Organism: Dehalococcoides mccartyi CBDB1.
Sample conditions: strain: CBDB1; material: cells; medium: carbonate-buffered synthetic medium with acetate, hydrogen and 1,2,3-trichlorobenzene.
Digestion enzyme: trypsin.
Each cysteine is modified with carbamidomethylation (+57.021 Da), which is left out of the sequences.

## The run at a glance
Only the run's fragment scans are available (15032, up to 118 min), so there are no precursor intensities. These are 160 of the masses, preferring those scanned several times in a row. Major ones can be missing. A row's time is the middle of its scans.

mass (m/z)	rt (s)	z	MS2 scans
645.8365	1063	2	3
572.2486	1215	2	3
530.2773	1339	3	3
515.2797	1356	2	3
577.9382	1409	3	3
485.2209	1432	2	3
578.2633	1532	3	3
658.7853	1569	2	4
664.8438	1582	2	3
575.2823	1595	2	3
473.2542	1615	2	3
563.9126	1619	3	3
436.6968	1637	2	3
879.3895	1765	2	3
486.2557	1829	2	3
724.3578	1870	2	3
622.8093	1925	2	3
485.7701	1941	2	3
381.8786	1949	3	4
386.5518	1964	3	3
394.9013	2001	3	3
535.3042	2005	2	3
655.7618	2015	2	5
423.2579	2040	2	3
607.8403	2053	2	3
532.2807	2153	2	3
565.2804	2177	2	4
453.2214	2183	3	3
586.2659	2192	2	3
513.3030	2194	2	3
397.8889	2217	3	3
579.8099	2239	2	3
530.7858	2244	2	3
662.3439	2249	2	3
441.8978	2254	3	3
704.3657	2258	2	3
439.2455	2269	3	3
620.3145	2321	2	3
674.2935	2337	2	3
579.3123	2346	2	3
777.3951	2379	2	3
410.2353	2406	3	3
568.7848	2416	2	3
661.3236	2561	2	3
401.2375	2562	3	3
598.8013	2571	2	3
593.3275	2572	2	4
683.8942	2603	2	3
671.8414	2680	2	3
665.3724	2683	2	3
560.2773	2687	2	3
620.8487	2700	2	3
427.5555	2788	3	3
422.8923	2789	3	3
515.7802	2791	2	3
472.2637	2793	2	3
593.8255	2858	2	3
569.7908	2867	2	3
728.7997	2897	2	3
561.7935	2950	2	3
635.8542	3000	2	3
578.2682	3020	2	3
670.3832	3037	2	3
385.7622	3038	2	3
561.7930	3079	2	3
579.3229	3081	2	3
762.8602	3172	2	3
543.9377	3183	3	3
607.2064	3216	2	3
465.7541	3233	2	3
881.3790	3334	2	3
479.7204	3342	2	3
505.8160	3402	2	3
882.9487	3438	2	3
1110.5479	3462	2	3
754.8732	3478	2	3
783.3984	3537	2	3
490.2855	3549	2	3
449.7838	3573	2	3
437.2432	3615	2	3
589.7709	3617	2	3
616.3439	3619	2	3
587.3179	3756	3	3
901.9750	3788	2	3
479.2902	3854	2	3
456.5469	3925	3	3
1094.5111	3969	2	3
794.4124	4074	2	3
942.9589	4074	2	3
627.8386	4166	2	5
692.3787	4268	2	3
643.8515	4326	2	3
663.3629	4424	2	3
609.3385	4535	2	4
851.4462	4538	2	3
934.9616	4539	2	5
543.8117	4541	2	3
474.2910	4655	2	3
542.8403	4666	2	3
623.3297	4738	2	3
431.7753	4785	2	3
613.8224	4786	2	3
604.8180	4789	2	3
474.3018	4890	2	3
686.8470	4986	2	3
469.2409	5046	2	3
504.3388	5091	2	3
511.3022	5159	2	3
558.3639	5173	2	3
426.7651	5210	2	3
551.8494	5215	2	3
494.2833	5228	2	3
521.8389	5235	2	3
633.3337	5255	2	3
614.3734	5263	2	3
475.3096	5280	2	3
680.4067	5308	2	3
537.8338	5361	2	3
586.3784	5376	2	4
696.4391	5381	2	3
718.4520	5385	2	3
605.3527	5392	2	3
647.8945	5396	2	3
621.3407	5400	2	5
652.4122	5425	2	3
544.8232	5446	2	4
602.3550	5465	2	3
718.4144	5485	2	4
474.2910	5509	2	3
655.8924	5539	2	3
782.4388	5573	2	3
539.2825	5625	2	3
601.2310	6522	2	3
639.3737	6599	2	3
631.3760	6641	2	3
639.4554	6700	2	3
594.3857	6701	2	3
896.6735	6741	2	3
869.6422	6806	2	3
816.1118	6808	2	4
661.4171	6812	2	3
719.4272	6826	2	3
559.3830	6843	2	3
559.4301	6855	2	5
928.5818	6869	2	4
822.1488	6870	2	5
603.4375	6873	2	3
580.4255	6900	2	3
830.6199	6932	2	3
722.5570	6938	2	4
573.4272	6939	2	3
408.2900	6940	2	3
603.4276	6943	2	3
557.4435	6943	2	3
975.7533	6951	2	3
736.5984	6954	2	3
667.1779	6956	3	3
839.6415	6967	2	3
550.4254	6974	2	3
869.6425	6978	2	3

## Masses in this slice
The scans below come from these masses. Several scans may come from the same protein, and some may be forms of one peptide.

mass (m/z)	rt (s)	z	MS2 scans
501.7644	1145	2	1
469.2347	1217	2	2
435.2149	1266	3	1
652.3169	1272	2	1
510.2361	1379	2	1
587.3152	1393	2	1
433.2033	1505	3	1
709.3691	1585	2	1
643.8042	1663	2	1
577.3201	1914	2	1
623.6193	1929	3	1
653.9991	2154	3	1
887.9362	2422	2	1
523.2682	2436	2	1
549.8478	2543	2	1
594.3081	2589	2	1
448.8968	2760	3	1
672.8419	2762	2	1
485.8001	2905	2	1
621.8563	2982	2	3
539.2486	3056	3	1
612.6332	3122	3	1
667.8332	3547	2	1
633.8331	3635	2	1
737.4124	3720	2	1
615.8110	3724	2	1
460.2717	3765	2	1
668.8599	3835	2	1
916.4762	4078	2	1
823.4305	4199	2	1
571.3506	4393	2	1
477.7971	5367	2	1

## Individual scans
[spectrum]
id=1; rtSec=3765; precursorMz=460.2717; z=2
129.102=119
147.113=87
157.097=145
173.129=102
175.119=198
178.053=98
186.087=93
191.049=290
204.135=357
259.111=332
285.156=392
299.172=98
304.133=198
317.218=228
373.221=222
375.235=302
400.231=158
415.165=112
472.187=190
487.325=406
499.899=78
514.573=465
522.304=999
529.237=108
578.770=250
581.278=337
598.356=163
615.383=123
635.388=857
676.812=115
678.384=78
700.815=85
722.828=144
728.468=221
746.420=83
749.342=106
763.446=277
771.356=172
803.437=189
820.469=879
Labelled peaks: y4 522.304, y7 820.469, y5 635.388, b3 285.156, y3 375.235, y6 763.446, y6-H2O^2+ 373.221, y1 175.119, y7-NH3 803.437, b2 157.097, a2 129.102, internal-GQL 299.172, internal-GQ 186.087, y6-NH3 746.420
Rank 1: VGQLFSLR (0.99)
Source protein: Elongation factor G (fusA, A0A916KMT9)

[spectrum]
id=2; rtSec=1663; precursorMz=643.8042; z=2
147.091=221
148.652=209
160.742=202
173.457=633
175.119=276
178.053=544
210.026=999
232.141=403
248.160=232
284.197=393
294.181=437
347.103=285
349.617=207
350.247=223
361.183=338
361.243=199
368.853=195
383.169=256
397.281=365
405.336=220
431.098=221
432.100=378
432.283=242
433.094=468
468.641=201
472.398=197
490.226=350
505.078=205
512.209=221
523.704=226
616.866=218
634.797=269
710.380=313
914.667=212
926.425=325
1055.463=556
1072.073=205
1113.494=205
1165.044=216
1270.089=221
Labelled peaks: b9 1055.463, y2 232.141, y4 490.226, y3 361.183, b8 926.425, y1 175.119, p-H2O^2+ 634.797, b3 383.169, b4 512.209
Rank 1: [Gln->pyro-Glu]-QRDETAIEEGR (0.99)
Source protein: Serine--tRNA ligase (serS, Q3ZWY0)

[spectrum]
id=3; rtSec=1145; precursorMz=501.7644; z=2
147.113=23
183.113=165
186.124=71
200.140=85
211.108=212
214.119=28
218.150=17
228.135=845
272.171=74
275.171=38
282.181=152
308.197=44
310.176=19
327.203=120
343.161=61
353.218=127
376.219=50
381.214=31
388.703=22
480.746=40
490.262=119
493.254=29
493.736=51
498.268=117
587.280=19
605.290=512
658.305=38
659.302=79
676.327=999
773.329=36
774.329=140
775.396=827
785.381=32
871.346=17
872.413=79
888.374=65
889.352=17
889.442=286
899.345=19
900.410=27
Labelled peaks: y7 676.327, b2 228.135, y8 775.396, y6 605.290, y9 889.442, b2-NH3 211.108, b3 327.203, y5 490.262, a2 200.140, y9-NH3 872.413, y7-NH3 659.302, internal-NV-CO 186.124, y4 376.219, y3 275.171, b8 785.381, b4-NH3 381.214, p-NH3^2+ 493.254, internal-NV 214.119, y1 147.113, y6-H2O 587.280, b3-NH3 310.176, y2 218.150
Rank 1: LNVADNTGAK (0.99)
Source protein: Large ribosomal subunit protein uL14 (rplN, Q3ZZL4)

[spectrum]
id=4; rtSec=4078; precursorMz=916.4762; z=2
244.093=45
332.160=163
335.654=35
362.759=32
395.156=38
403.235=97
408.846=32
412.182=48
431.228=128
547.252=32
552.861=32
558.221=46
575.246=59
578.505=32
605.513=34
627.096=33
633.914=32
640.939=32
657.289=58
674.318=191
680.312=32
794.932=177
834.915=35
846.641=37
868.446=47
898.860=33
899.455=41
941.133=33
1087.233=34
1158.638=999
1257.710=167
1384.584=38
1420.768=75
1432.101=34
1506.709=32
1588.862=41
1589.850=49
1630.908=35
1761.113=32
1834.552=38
Labelled peaks: y11 1158.638, b6 674.318, y15^2+ 794.932, y12 1257.710, internal-PAY 332.160, internal-PAYV 431.228, y13 1420.768, b5 575.246, b6-NH3 657.289, b4 412.182, b5-NH3 558.221, b2 244.093, y15 1588.862, b4-NH3 395.156, a5 547.252
Rank 1: NEPAYVPQTASTLAEIK (0.90)
Source protein: Hydrolase, TatD family (cbdbA887, A0A916P4X5)

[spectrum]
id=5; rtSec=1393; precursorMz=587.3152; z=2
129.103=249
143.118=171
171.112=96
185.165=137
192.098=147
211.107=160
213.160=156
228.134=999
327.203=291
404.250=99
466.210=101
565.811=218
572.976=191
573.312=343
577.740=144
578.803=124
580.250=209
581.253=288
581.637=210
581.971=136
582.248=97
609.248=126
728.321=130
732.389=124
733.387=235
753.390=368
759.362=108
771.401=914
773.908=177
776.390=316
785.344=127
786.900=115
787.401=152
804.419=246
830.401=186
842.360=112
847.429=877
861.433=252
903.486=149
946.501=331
Labelled peaks: b2 228.134, y8 847.429, y9 946.501, y7 776.390, b3 327.203, y1-H2O 129.103, y8-NH3 830.401, b2-NH3 211.107, p-NH3^2+ 578.803, y7-NH3 759.362
Rank 1: LNVADNTGAK[Carbamyl]K (0.35) or anything else (0.65)
Source protein: Large ribosomal subunit protein uL14 (rplN, Q3ZZL4), if the peptide is right

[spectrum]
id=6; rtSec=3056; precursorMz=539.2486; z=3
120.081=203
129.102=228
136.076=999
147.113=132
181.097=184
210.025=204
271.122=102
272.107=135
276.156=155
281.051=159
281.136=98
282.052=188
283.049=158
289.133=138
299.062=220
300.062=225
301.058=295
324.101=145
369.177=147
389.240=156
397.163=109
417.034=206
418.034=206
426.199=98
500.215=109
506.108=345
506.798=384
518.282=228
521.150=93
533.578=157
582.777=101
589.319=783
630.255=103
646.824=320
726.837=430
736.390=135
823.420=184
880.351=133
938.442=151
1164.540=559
Labelled peaks: imm Y 136.076, y5 589.319, y10 1164.540, y12^2+ 726.837, y11^2+ 646.824, y1-H2O 129.102, y4 518.282, imm F 120.081, y7 823.420, p-NH3^3+ 533.578, y3 389.240, y2 276.156, y8 938.442, b2 324.101, internal-CK 289.133, y6 736.390, b7 880.351, y1 147.113, b6^2+ 397.163, y10^2+ 582.777
Rank 1: YCKPEDSFAELEK (0.99)
Source protein: Serine--tRNA ligase (serS, Q3ZWY0)

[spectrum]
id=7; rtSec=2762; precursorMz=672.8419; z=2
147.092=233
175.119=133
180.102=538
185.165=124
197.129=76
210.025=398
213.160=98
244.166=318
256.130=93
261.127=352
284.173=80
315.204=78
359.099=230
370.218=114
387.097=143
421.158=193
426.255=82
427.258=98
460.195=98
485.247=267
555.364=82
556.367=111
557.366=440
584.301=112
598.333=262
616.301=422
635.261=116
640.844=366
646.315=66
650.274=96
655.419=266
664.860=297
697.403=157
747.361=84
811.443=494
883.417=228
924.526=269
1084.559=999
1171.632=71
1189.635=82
Labelled peaks: y10 1084.559, y8 811.443, y11^2+ 616.301, p-CH4SO^2+ 640.844, b2 261.127, y9 924.526, y5 485.247, y6 598.333, b3 421.158, y7 697.403, internal-VL-CO 185.165, y11-CH4SO^2+ 584.301, internal-VL 213.160, b6 747.361, y2 284.173, b2-CH4SO 197.129
Rank 1: IM[Oxidation]CINVLGGSHK (0.99)
Source protein: Large ribosomal subunit protein uL14 (rplN, Q3ZZL4)

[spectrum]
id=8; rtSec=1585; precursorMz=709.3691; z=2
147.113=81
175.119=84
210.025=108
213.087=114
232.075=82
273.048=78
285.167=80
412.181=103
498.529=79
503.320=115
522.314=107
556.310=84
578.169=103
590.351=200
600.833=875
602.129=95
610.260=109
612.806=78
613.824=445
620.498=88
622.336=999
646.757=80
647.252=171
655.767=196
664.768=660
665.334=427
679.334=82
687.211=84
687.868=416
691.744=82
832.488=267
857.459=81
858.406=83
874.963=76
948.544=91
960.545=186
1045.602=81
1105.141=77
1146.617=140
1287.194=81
Labelled peaks: y12^2+ 622.336, y12-NH3^2+ 613.824, y8 832.488, y6 590.351, y9 960.545, y11 1146.617, y5 503.320, internal-PDAQ 412.181, y1 147.113
Rank 1: SSPDAQAK[Carbamyl]SGTVVK (0.90)
Source protein: Large ribosomal subunit protein uL14 (rplN, Q3ZZL4)

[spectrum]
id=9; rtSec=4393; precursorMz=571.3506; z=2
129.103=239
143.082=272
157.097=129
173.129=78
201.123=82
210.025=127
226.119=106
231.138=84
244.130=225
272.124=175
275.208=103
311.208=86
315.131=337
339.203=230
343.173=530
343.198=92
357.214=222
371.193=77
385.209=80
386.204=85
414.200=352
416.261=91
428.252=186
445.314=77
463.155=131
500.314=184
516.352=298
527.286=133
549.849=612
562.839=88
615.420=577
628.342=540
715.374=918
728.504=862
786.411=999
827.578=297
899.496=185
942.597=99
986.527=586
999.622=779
Labelled peaks: y7 728.504, y10 999.622, y6 615.420, b4 414.200, b3 315.131, y5 516.352, y8 827.578, b1 143.082, y1-H2O 129.103, y10^2+ 500.314, internal-GDV 272.124, b5 527.286, y2 275.208, y9 942.597, p-NH3^2+ 562.839, a4 386.204, internal-GDVI 385.209, y4 445.314
Rank 1: [Carbamyl]-VGDVIVAAVKK (0.90)
Source protein: Large ribosomal subunit protein uL14 (rplN, Q3ZZL4)

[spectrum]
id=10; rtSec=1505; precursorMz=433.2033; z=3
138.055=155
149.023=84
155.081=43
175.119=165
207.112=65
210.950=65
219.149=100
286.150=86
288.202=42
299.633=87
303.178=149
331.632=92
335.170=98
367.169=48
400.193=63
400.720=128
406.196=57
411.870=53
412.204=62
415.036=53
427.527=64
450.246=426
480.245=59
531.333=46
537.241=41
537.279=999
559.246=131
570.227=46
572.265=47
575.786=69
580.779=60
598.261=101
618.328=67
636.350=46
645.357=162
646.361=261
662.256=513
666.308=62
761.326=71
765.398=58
Labelled peaks: y4 537.279, b5 662.256, y3 450.246, y1 175.119, y2 303.178, b5-CH4SO 598.261, b5^2+ 331.632, y2-NH3 286.150, b6 761.326, y9^2+ 575.786, p-NH3^3+ 427.527, internal-REN 400.193, p-CH4SO^3+ isotope 412.204, p-CH4SO^3+ 411.870, y5 636.350
Rank 1: M[Oxidation]DRENVSFQR (0.99)
Source protein: Elongation factor G (fusA, A0A916KMT9)

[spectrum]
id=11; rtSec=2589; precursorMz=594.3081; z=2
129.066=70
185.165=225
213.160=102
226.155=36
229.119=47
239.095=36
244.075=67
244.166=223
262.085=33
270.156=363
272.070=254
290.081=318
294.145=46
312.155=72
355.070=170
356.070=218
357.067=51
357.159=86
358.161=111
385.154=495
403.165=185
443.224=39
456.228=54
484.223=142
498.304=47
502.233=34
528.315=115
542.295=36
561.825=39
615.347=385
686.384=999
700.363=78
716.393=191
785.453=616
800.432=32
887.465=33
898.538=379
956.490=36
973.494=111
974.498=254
Labelled peaks: y7 686.384, y8 785.453, b3-H2O 385.154, y6 615.347, y9 898.538, b2 290.081, b2-H2O 272.070, internal-LV-CO 185.165, y2 244.166, b3 403.165, b4-H2O 484.223, y5 528.315, internal-LV 213.160, y2-H2O 226.155, b4 502.233, a2 262.085
Rank 1: ECLVASGNLPK (0.99)
Source protein: Serine--tRNA ligase (serS, Q3ZWY0)

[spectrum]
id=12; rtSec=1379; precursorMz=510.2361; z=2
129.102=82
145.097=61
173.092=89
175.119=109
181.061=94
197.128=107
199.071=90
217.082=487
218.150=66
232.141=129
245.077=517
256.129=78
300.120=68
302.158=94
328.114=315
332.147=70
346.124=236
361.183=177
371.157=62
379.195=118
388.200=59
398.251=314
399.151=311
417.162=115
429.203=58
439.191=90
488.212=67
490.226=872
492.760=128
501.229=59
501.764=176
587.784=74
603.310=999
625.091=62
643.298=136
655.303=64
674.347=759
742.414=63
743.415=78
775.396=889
Compared with scan 2, this peptide measures about 267.14 Da lighter. Recurring here: scan 2's y1, y2, y3 and y4. Shifted by that mass: that scan's b4 to 245.077 (b2 here).
Labelled peaks: y5 603.310, y7 775.396, y4 490.226, y6 674.347, b2 245.077, a2 217.082, b3-H2O 328.114, b4-H2O 399.151, b3 346.124, y3 361.183, y2 232.141, y7-H2O^2+ 379.195, b4 417.162, y1 175.119, y5^2+ 302.158, internal-TA 173.092, internal-TA-CO 145.097, p-H2O^2+ 501.229, y7^2+ 388.200
Rank 1: DETAIEEGR (0.99)
Source protein: Serine--tRNA ligase (serS, Q3ZWY0)

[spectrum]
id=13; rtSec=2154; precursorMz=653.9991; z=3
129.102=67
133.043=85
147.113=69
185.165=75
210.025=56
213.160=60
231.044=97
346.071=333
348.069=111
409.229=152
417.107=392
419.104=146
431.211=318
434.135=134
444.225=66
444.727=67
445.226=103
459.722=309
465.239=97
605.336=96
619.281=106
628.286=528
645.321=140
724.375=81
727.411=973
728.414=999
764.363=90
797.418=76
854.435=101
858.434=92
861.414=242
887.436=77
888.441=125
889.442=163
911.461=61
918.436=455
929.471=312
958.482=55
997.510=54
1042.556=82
Labelled peaks: y10 918.436, y9^2+ 431.211, b9 929.471, y10^2+ 459.722, y9 861.414, b6 645.321, y10-CH4SO 854.435, b9^2+ 465.239, b8 858.434, y8 764.363, b10 1042.556, y9-CH4SO 797.418, y1 147.113, y1-H2O 129.102, b9-H2O 911.461
Rank 1: GKTQETVNAIGPGDM[Oxidation]GAVAK (0.90)
Source protein: Elongation factor G (fusA, A0A916KMT9)

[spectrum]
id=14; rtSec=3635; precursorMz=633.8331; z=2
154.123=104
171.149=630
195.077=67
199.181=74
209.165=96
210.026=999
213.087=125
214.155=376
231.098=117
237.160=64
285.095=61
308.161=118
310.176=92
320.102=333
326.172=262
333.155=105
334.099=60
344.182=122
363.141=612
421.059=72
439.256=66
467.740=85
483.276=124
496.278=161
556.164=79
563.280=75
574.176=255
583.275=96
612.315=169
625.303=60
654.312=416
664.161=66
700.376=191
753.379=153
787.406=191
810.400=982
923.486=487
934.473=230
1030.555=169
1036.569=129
Labelled peaks: y8 810.400, y9 923.486, y6 654.312, b3-H2O 326.172, b5-H2O 496.278, y7 753.379, y10 1036.569, b2-H2O 213.087, b3 344.182, b2 231.098, y5 583.275, y2 310.176, b4-H2O 439.256
Rank 1: ETILGVASADYK (0.99)
Source protein: Elongation factor G (fusA, A0A916KMT9)

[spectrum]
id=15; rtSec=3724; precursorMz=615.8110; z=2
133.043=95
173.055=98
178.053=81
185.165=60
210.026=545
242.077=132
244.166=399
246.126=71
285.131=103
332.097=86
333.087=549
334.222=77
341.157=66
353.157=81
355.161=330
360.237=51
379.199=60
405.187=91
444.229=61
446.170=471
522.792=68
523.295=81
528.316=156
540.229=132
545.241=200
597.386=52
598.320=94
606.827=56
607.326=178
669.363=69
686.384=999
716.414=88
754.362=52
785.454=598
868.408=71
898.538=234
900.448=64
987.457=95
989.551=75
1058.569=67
Against scan 11, the neutral mass is about 43.01 Da heavier. Shared peaks include scan 11's y2, y5, y7, y8 and y9. Shifted by that mass: that scan's b2 to 333.087, b3 to 446.170, b4 to 545.241.
Labelled peaks: y7 686.384, y8 785.454, b2 333.087, b3 446.170, y2 244.166, y9 898.538, b4 545.241, y5 528.316, b1 173.055, imm C(cam) 133.043, b9 987.457, y6-NH3 598.320, y7-NH3 669.363, y10 1058.569, internal-CLVA 444.229
Rank 1: [Carbamyl]-ECLVASGNLPK (0.90)
Source protein: Serine--tRNA ligase (serS, Q3ZWY0)

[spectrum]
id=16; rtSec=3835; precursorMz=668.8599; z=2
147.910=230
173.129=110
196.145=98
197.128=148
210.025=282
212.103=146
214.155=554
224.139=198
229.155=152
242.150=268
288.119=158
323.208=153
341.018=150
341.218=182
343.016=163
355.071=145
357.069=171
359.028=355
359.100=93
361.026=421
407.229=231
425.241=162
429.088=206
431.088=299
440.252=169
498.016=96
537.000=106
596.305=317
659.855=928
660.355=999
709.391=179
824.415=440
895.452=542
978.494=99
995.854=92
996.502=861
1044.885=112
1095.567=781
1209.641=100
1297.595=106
Labelled peaks: p-H2O^2+ isotope 660.355, p-H2O^2+ 659.855, y10 996.502, y11 1095.567, a2 214.155, y9 895.452, y8 824.415, y6 596.305, b2 242.150, b2-H2O 224.139, b3 341.218, y7 709.391, b4-NH3 425.241, internal-TAD 288.119, b3-H2O 323.208, y10-H2O 978.494
Rank 1: QLVTADISFGSAK (0.99)
Source protein: Serine--tRNA ligase (serS, Q3ZWY0)

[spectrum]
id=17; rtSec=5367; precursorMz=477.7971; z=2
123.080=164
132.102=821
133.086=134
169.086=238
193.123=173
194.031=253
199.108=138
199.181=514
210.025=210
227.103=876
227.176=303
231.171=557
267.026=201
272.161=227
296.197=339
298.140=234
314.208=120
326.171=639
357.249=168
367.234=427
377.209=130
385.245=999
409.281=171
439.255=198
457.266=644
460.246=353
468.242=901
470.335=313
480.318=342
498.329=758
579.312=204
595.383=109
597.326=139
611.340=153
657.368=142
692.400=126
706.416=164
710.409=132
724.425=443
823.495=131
Labelled peaks: internal-LSLA 385.245, internal-PE 227.103, y1 132.102, b5 498.329, y4 457.266, internal-PEV 326.171, y2 231.171, a2 199.181, b7 724.425, b5-H2O 480.318, b3-H2O 296.197, a5 470.335, b2 227.176, internal-APE 298.140, internal-SLA 272.161, y4-H2O 439.255, b4-H2O 409.281, b7-H2O 706.416, internal-PE-CO 199.108, y7-H2O 710.409, b8 823.495, b3 314.208, b6 595.383
Rank 1: ILSLAPEVL (0.98)
Source protein: Large ribosomal subunit protein uL14 (rplN, Q3ZZL4)

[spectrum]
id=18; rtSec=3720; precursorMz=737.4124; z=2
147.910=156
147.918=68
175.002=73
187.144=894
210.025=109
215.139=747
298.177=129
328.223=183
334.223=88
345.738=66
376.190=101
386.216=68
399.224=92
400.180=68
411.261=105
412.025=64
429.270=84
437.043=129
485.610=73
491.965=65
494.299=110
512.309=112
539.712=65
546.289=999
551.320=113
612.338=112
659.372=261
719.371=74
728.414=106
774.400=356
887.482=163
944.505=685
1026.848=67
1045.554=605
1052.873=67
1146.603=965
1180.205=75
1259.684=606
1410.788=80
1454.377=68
Labelled peaks: y5 546.289, y11 1146.603, a2 187.144, b2 215.139, y9 944.505, y12 1259.684, y10 1045.554, y7 774.400, y6 659.372, b3 328.223, y8 887.482, internal-IPS 298.177, b5-H2O 512.309, p-H2O^2+ 728.414, b4-H2O 411.261, internal-GIDI 399.224, b4 429.270, internal-PSSQ 400.180
Rank 1: TIITTGIDIPSSQK (0.99)
Source protein: Hydrolase, TatD family (cbdbA887, A0A916P4X5)

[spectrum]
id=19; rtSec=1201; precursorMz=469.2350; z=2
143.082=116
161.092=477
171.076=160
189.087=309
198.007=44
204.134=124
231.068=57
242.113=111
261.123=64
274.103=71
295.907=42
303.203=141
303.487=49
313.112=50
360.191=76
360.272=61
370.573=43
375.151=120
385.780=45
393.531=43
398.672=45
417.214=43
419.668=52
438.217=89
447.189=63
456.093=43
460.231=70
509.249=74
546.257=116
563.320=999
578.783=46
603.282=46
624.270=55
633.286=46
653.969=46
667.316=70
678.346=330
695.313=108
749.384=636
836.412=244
Labelled peaks: y5 563.320, y7 749.384, a2 161.092, y6 678.346, b2 189.087, y8 836.412, b2-H2O 171.076, y3 303.203, y2 204.134, b4 375.151, b3-H2O 242.113, internal-PYV 360.191, internal-SAD 274.103, p-H2O^2+ 460.231, internal-PY 261.123, internal-ADPY 447.189, internal-PYVG 417.214
Rank 1: TSADPYVGK (0.99)
Source protein: Elongation factor G (fusA, A0A916KMT9)

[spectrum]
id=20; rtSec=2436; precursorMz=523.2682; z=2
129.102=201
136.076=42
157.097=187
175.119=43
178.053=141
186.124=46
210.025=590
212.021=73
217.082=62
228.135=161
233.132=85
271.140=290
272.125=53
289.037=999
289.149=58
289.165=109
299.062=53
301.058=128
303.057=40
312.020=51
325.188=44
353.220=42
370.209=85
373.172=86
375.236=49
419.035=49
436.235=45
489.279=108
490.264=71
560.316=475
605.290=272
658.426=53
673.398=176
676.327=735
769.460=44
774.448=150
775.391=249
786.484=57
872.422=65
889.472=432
Against scan 3, this peptide measures about 43.01 Da heavier. The peaks in common include that scan's y5, y6, y7 and y8. Moved by the same mass: scan 3's b2 to 271.140, b3 to 370.209.
Labelled peaks: y7 676.327, b2 271.140, y6 605.290, y8 775.391, a1 129.102, b1 157.097, b3 370.209, y5 490.264
Rank 1: [Carbamyl]-LNVADNTGAK (0.90)
Source protein: Large ribosomal subunit protein uL14 (rplN, Q3ZZL4)

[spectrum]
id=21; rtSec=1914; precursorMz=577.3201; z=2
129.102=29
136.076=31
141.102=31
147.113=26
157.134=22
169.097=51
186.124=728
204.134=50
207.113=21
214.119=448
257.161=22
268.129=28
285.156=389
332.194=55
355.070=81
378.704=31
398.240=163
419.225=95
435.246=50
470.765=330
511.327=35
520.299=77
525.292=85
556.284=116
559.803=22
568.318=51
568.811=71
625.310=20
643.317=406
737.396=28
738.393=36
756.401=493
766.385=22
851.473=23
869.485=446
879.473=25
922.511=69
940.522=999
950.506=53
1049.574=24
Labelled peaks: y10 940.522, a2 186.124, y8 756.401, b2 214.119, y9 869.485, y7 643.317, b3 285.156, y10^2+ 470.765, b4 398.240, y6 556.284, y5 419.225, y11^2+ 520.299, p-NH3^2+ 568.811, y10-H2O 922.511, y4 332.194, b10 950.506, p-H2O^2+ 568.318, y2 204.134, y9^2+ 435.246, y8-H2O 738.393, b5 511.327, y8^2+ 378.704, y1-H2O 129.102, b3-NH3 268.129, y1 147.113, b9 879.473, y9-H2O 851.473, a3 257.161, y7-H2O 625.310
Rank 1: NVALLSHSGAGK (0.99)
Source protein: Elongation factor G (fusA, A0A916KMT9)

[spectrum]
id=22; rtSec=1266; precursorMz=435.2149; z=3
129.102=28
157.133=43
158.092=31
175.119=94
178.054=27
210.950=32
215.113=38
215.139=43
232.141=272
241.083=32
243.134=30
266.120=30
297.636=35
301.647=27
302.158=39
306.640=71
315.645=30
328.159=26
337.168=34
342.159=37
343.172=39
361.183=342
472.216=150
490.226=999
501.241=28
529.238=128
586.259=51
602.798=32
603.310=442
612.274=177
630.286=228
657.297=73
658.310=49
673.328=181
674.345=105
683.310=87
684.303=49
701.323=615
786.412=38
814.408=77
Against scan 2, this peptide measures about 17.03 Da heavier. The peaks in common include scan 2's y1, y2, y3 and y4. Moved by the same mass: scan 2's b4 to 529.238.
Labelled peaks: y4 490.226, b6 701.323, y5 603.310, y3 361.183, y2 232.141, b5 630.286, a6 673.328, b5-H2O 612.274, y4-H2O 472.216, b4 529.238, y6 674.345, y1 175.119, b6-H2O 683.310, b7 814.408, b5-H2O^2+ 306.640, internal-IE-CO 215.139, y3-H2O 343.172, y5^2+ 302.158, y2-NH3 215.113, a7 786.412, b6-H2O^2+ 342.159, y1-NH3 158.092, internal-IE 243.134, b5^2+ 315.645, a4 501.241
Rank 1: QRDETAIEEGR (0.99)
Source protein: Serine--tRNA ligase (serS, Q3ZWY0)

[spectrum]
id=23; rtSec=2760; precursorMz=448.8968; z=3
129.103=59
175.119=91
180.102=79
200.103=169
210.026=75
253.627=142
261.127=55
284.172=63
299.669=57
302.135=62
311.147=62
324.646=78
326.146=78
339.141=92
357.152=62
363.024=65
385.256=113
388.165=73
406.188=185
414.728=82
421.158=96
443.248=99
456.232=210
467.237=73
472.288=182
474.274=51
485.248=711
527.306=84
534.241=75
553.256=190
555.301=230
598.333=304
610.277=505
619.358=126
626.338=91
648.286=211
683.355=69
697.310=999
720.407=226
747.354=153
The same neutral mass as scan 7, in a different charge state and at about the same time. The peaks in common include scan 7's b2, b3, b6, y2, y5 and y6.
Labelled peaks: y5 485.248, y6 598.333, b5 648.286, b6 747.354, b3 421.158, internal-GGSH 339.141, b4 534.241, internal-CIN 388.165, y5-H2O 467.237, b6-CH4SO 683.355, y2 284.172, y1-H2O 129.103, y6^2+ 299.669, b2 261.127
Rank 1: IM[Oxidation]CINVLGGSHK (0.99)
Source protein: Large ribosomal subunit protein uL14 (rplN, Q3ZZL4)

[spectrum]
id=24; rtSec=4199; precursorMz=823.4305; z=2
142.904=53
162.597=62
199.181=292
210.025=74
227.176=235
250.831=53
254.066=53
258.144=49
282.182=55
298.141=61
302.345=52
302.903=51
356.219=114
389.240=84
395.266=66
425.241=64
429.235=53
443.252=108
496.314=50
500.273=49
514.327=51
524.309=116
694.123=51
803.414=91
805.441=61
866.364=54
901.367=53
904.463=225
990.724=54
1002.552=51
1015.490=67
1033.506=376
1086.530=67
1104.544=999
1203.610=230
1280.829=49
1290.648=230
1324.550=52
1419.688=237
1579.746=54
Labelled peaks: y10 1104.544, y9 1033.506, a2 199.181, y13 1419.688, b2 227.176, y11 1203.610, y12 1290.648, y8 904.463, b5-H2O 524.309, b3 356.219, b4 443.252, y7 803.414, y3 389.240, y9-H2O 1015.490, y10-H2O 1086.530, b4-H2O 425.241, internal-LESV 429.235, y2-H2O 258.144
Rank 1: LLESVAETDDALIEK (0.99)
Source protein: Elongation factor G (fusA, A0A916KMT9)

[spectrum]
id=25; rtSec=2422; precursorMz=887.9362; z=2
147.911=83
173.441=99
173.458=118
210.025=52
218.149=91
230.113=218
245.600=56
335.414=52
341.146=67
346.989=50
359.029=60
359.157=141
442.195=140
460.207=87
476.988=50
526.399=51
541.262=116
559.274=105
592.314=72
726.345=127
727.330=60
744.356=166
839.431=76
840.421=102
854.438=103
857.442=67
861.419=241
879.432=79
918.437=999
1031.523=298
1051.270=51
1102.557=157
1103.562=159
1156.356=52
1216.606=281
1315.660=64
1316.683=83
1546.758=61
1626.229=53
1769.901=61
Compared with scan 13, the neutral mass is about 185.12 Da lighter. Shared peaks include scan 13's y9 and y10. Shifted by that mass: scan 13's b6 to 460.207 (b4 here), b9 to 744.356 (b7 here), b10 to 857.442 (b8 here).
Labelled peaks: y10 918.437, y11 1031.523, y13 1216.606, y9 861.419, b2 230.113, b7 744.356, y12 isotope 1103.562, y12 1102.557, b3 359.157, b4-H2O 442.195, b7-H2O 726.345, b5-H2O 541.262, b5 559.274, y10-CH4SO 854.438, b8-NH3 840.421, y2 218.149, b4 460.207, p-NH3^2+ 879.432, b8-H2O 839.431, y6 592.314, b3-H2O 341.146, b8 857.442, y14 1315.660, b7-NH3 727.330
Rank 1: TQETVNAIGPGDM[Oxidation]GAVAK (0.99)
Source protein: Elongation factor G (fusA, A0A916KMT9)

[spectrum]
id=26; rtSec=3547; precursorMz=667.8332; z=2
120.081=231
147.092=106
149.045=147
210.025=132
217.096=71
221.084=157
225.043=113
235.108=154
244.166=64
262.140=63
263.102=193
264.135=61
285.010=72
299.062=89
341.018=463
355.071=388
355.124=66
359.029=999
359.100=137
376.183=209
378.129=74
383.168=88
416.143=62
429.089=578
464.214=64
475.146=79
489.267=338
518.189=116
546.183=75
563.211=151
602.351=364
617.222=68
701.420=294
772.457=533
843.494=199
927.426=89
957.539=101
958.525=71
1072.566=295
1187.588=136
Labelled peaks: y7 772.457, y5 602.351, y4 489.267, y10 1072.566, y6 701.420, imm F 120.081, y3 376.183, y8 843.494, b2 263.102, a2 235.108, b5 563.211, y11 1187.588, y9 957.539, b4-NH3 475.146, b5-NH3 546.183, b3 378.129, b6-NH3 617.222, y2 262.140, internal-DDNA 416.143
Rank 1: FDDNAAVILNDK (0.99)
Source protein: Large ribosomal subunit protein uL14 (rplN, Q3ZZL4)

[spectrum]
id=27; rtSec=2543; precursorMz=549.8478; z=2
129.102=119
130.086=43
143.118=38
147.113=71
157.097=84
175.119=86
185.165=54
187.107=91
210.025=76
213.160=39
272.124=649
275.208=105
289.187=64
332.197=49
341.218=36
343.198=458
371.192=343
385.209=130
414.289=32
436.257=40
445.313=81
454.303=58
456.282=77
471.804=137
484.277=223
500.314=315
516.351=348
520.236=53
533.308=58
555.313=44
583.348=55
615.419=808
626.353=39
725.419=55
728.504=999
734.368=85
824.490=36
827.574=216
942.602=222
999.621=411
Compared with scan 9, this peptide measures about 43.01 Da lighter. The peaks in common include scan 9's y4, y5, y6, y7, y8, y9, y10 and y10^2+. Shifted by that mass: that scan's b3 to 272.124, b4 to 371.192, b5 to 484.277.
Labelled peaks: y7 728.504, y6 615.419, b3 272.124, a4 343.198, y10 999.621, y5 516.351, b4 371.192, y10^2+ 500.314, b5 484.277, y9 942.602, y8 827.574, y9^2+ 471.804, internal-GDVI 385.209, a2 129.102, y2 275.208, b2 157.097, y4 445.313, a5 456.282, y1 147.113, b6 583.348, b8 725.419, internal-VI-CO 185.165, y1-NH3 130.086, internal-VI 213.160, b9 824.490, internal-VAAV 341.218, y8^2+ 414.289
Rank 1: VGDVIVAAVKK (0.99)
Source protein: Large ribosomal subunit protein uL14 (rplN, Q3ZZL4)

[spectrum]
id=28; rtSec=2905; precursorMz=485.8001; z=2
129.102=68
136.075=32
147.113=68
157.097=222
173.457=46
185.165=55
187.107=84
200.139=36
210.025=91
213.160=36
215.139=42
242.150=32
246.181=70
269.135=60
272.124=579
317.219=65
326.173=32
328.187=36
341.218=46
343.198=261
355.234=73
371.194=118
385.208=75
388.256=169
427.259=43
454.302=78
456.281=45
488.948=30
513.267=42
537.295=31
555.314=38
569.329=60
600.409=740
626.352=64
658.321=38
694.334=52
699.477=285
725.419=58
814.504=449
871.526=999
Relative to scan 27, this peptide measures about 128.10 Da lighter. The peaks in common include that scan's b2, b3, b4, b8 and y1. Shifted by that mass: that scan's y4 to 317.219 (y3 here), y5 to 388.256 (y4 here), y7 to 600.409 (y6 here), y8 to 699.477 (y7 here), y9 to 814.504 (y8 here).
Labelled peaks: y9 871.526, y6 600.409, b3 272.124, y8 814.504, y7 699.477, a4 343.198, b2 157.097, y4 388.256, b4 371.194, internal-GDVI 385.208, internal-IVAA 355.234, y2 246.181, a2 129.102, y1 147.113, y3 317.219, b8 725.419, internal-VI-CO 185.165, internal-VAAV 341.218, y9-H2O^2+ 427.259, internal-VI 213.160, internal-DVI 328.187, internal-VAA 242.150
Rank 1: VGDVIVAAVK (0.99)
Source protein: Large ribosomal subunit protein uL14 (rplN, Q3ZZL4)

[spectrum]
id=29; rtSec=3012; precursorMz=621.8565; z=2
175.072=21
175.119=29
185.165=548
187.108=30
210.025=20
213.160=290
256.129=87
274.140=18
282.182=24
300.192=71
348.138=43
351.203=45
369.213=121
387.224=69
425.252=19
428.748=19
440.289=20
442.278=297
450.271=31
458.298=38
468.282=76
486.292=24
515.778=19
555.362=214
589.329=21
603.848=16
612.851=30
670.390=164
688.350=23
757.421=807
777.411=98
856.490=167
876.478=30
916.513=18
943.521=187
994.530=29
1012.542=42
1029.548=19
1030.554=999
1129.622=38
Labelled peaks: y9 1030.554, a2 185.165, b2 213.160, y9-H2O 1012.542, y10 1129.622, p-H2O^2+ 612.851, y1 175.119, y9^2+ 515.778, y8 916.513
Rank 1: LVNGLEITLDR (0.45) or anything else (0.55)
Source protein: tRNA pseudouridine synthase B (truB, Q3ZXU5), if the peptide is right

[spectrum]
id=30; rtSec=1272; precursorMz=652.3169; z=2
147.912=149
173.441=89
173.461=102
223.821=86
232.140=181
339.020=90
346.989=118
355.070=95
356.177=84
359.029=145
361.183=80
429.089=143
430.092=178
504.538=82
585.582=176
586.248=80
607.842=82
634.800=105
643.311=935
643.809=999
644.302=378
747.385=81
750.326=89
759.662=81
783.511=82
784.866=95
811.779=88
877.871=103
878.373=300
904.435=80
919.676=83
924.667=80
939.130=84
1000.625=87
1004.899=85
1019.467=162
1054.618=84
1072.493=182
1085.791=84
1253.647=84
Relative to scan 2, this peptide measures about 17.03 Da heavier. Shared peaks include that scan's y2 and y3. Moved by the same mass: scan 2's b9 to 1072.493.
Labelled peaks: p-NH3^2+ 643.809, p-H2O^2+ 643.311, b9 1072.493, y2 232.140, y9 1019.467, y3 361.183, y8 904.435
Rank 1: QRDETAIEEGR (0.90)
Source protein: Serine--tRNA ligase (serS, Q3ZWY0)

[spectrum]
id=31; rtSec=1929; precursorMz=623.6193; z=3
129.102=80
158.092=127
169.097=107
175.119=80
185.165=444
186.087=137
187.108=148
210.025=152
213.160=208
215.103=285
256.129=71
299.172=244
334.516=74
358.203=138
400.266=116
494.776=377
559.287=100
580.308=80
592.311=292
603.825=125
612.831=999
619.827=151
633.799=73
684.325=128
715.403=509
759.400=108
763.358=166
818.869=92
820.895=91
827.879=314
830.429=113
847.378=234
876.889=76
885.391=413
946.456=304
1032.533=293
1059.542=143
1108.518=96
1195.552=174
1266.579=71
Labelled peaks: y6 715.403, y16^2+ 885.391, y15^2+ 827.879, b2 215.103, y10 1195.552, y14^2+ 763.358, a2 187.108, y6^2+ 358.203, y12^2+ 684.325, y7 830.429, y9 1108.518, y15-H2O^2+ 818.869, y1-H2O 129.102, y16-NH3^2+ 876.889, y11^2+ 633.799, y11 1266.579
Rank 1: VDEGTTASDYDPDEVKK (0.99)
Source protein: Elongation factor G (fusA, A0A916KMT9)

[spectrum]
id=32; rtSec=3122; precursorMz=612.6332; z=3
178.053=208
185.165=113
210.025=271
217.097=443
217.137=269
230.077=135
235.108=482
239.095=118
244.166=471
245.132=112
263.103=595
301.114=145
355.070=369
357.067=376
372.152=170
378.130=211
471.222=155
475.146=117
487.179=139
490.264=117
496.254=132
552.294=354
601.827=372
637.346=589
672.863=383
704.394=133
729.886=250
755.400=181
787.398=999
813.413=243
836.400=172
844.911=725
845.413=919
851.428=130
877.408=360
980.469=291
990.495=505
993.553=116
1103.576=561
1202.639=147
Relative to scan 26, the neutral mass is about 501.23 Da heavier. Recurring here: that scan's b2 and b3. Shifted by that mass: that scan's y3 to 877.408 (y7 here), y4 to 990.495 (y8 here), y5 to 1103.576 (y9 here), y6 to 1202.639 (y10 here).
Labelled peaks: y14^2+ 787.398, y15^2+ isotope 845.413, y15^2+ 844.911, b2 263.103, y11^2+ 637.346, y9 1103.576, y8 990.495, a2 235.108, y2 244.166, y12^2+ 672.863, y10^2+ 601.827, y7 877.408, y9^2+ 552.294, y13^2+ 729.886, y7-CH4SO 813.413, b3 378.130, y14-CH4SO^2+ 755.400, internal-DNAA 372.152, y10 1202.639, internal-DNA 301.114, internal-DN 230.077, b4-NH3 475.146
Rank 1: FDDNAAVILNDKM[Oxidation]EPK (0.99)
Source protein: Large ribosomal subunit protein uL14 (rplN, Q3ZZL4)

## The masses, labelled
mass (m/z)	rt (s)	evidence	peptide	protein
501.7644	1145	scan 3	LNVADNTGAK	rplN
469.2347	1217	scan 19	TSADPYVGK	fusA
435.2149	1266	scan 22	QRDETAIEEGR	serS
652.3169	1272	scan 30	QRDETAIEEGR	serS
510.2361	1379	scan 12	DETAIEEGR	serS
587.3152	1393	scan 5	LNVADNTGAK[Carbamyl]K (only a guess)	rplN, if the peptide is right
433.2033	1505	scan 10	M[Oxidation]DRENVSFQR	fusA
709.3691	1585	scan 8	SSPDAQAK[Carbamyl]SGTVVK	rplN
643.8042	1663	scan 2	[Gln->pyro-Glu]-QRDETAIEEGR	serS
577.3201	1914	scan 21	NVALLSHSGAGK	fusA
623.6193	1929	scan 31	VDEGTTASDYDPDEVKK	fusA
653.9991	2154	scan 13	GKTQETVNAIGPGDM[Oxidation]GAVAK	fusA
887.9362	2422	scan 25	TQETVNAIGPGDM[Oxidation]GAVAK	fusA
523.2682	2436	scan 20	[Carbamyl]-LNVADNTGAK	rplN
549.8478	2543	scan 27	VGDVIVAAVKK	rplN
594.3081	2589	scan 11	ECLVASGNLPK	serS
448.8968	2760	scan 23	IM[Oxidation]CINVLGGSHK	rplN
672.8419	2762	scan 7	IM[Oxidation]CINVLGGSHK	rplN
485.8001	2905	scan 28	VGDVIVAAVK	rplN
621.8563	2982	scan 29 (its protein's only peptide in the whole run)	LVNGLEITLDR (only a guess)	truB, if the peptide is right (rests on one peptide)
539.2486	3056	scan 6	YCKPEDSFAELEK	serS
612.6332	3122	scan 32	FDDNAAVILNDKM[Oxidation]EPK	rplN
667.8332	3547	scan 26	FDDNAAVILNDK	rplN
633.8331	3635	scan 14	ETILGVASADYK	fusA
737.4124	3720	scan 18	TIITTGIDIPSSQK	cbdbA887
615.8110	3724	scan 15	[Carbamyl]-ECLVASGNLPK	serS
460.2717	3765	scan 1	VGQLFSLR	fusA
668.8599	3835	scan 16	QLVTADISFGSAK	serS
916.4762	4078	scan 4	NEPAYVPQTASTLAEIK	cbdbA887
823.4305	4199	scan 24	LLESVAETDDALIEK	fusA
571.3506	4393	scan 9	[Carbamyl]-VGDVIVAAVKK	rplN
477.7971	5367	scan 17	ILSLAPEVL	rplN

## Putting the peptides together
- Scans 1, 10, 13, 14, 19, 21, 24, 25 and 31: 9 peptides of Elongation factor G (fusA, A0A916KMT9). These scans cover residues 14-25, 45-61, 139-148, 211-225, 306-314, 342-369 and 474-485 of its 686 residues.
- Scans 2, 6, 11, 12, 15, 16, 22 and 30: 5 peptides of Serine--tRNA ligase (serS, Q3ZWY0). These scans cover residues 57-67, 193-203, 279-291 and 311-323 of its 413 residues.
- Scans 3, 7, 8, 9, 17, 20, 23, 26, 27, 28 and 32: 8 peptides of Large ribosomal subunit protein uL14 (rplN, Q3ZZL4). These scans cover residues 8-17, 19-30, 35-59, 79-94 and 114-122 of its 122 residues. Scan 5 may belong here too.
- Scans 4 and 18: 2 peptides of Hydrolase, TatD family (cbdbA887, A0A916P4X5). These scans cover residues 34-47 and 223-239 of its 262 residues.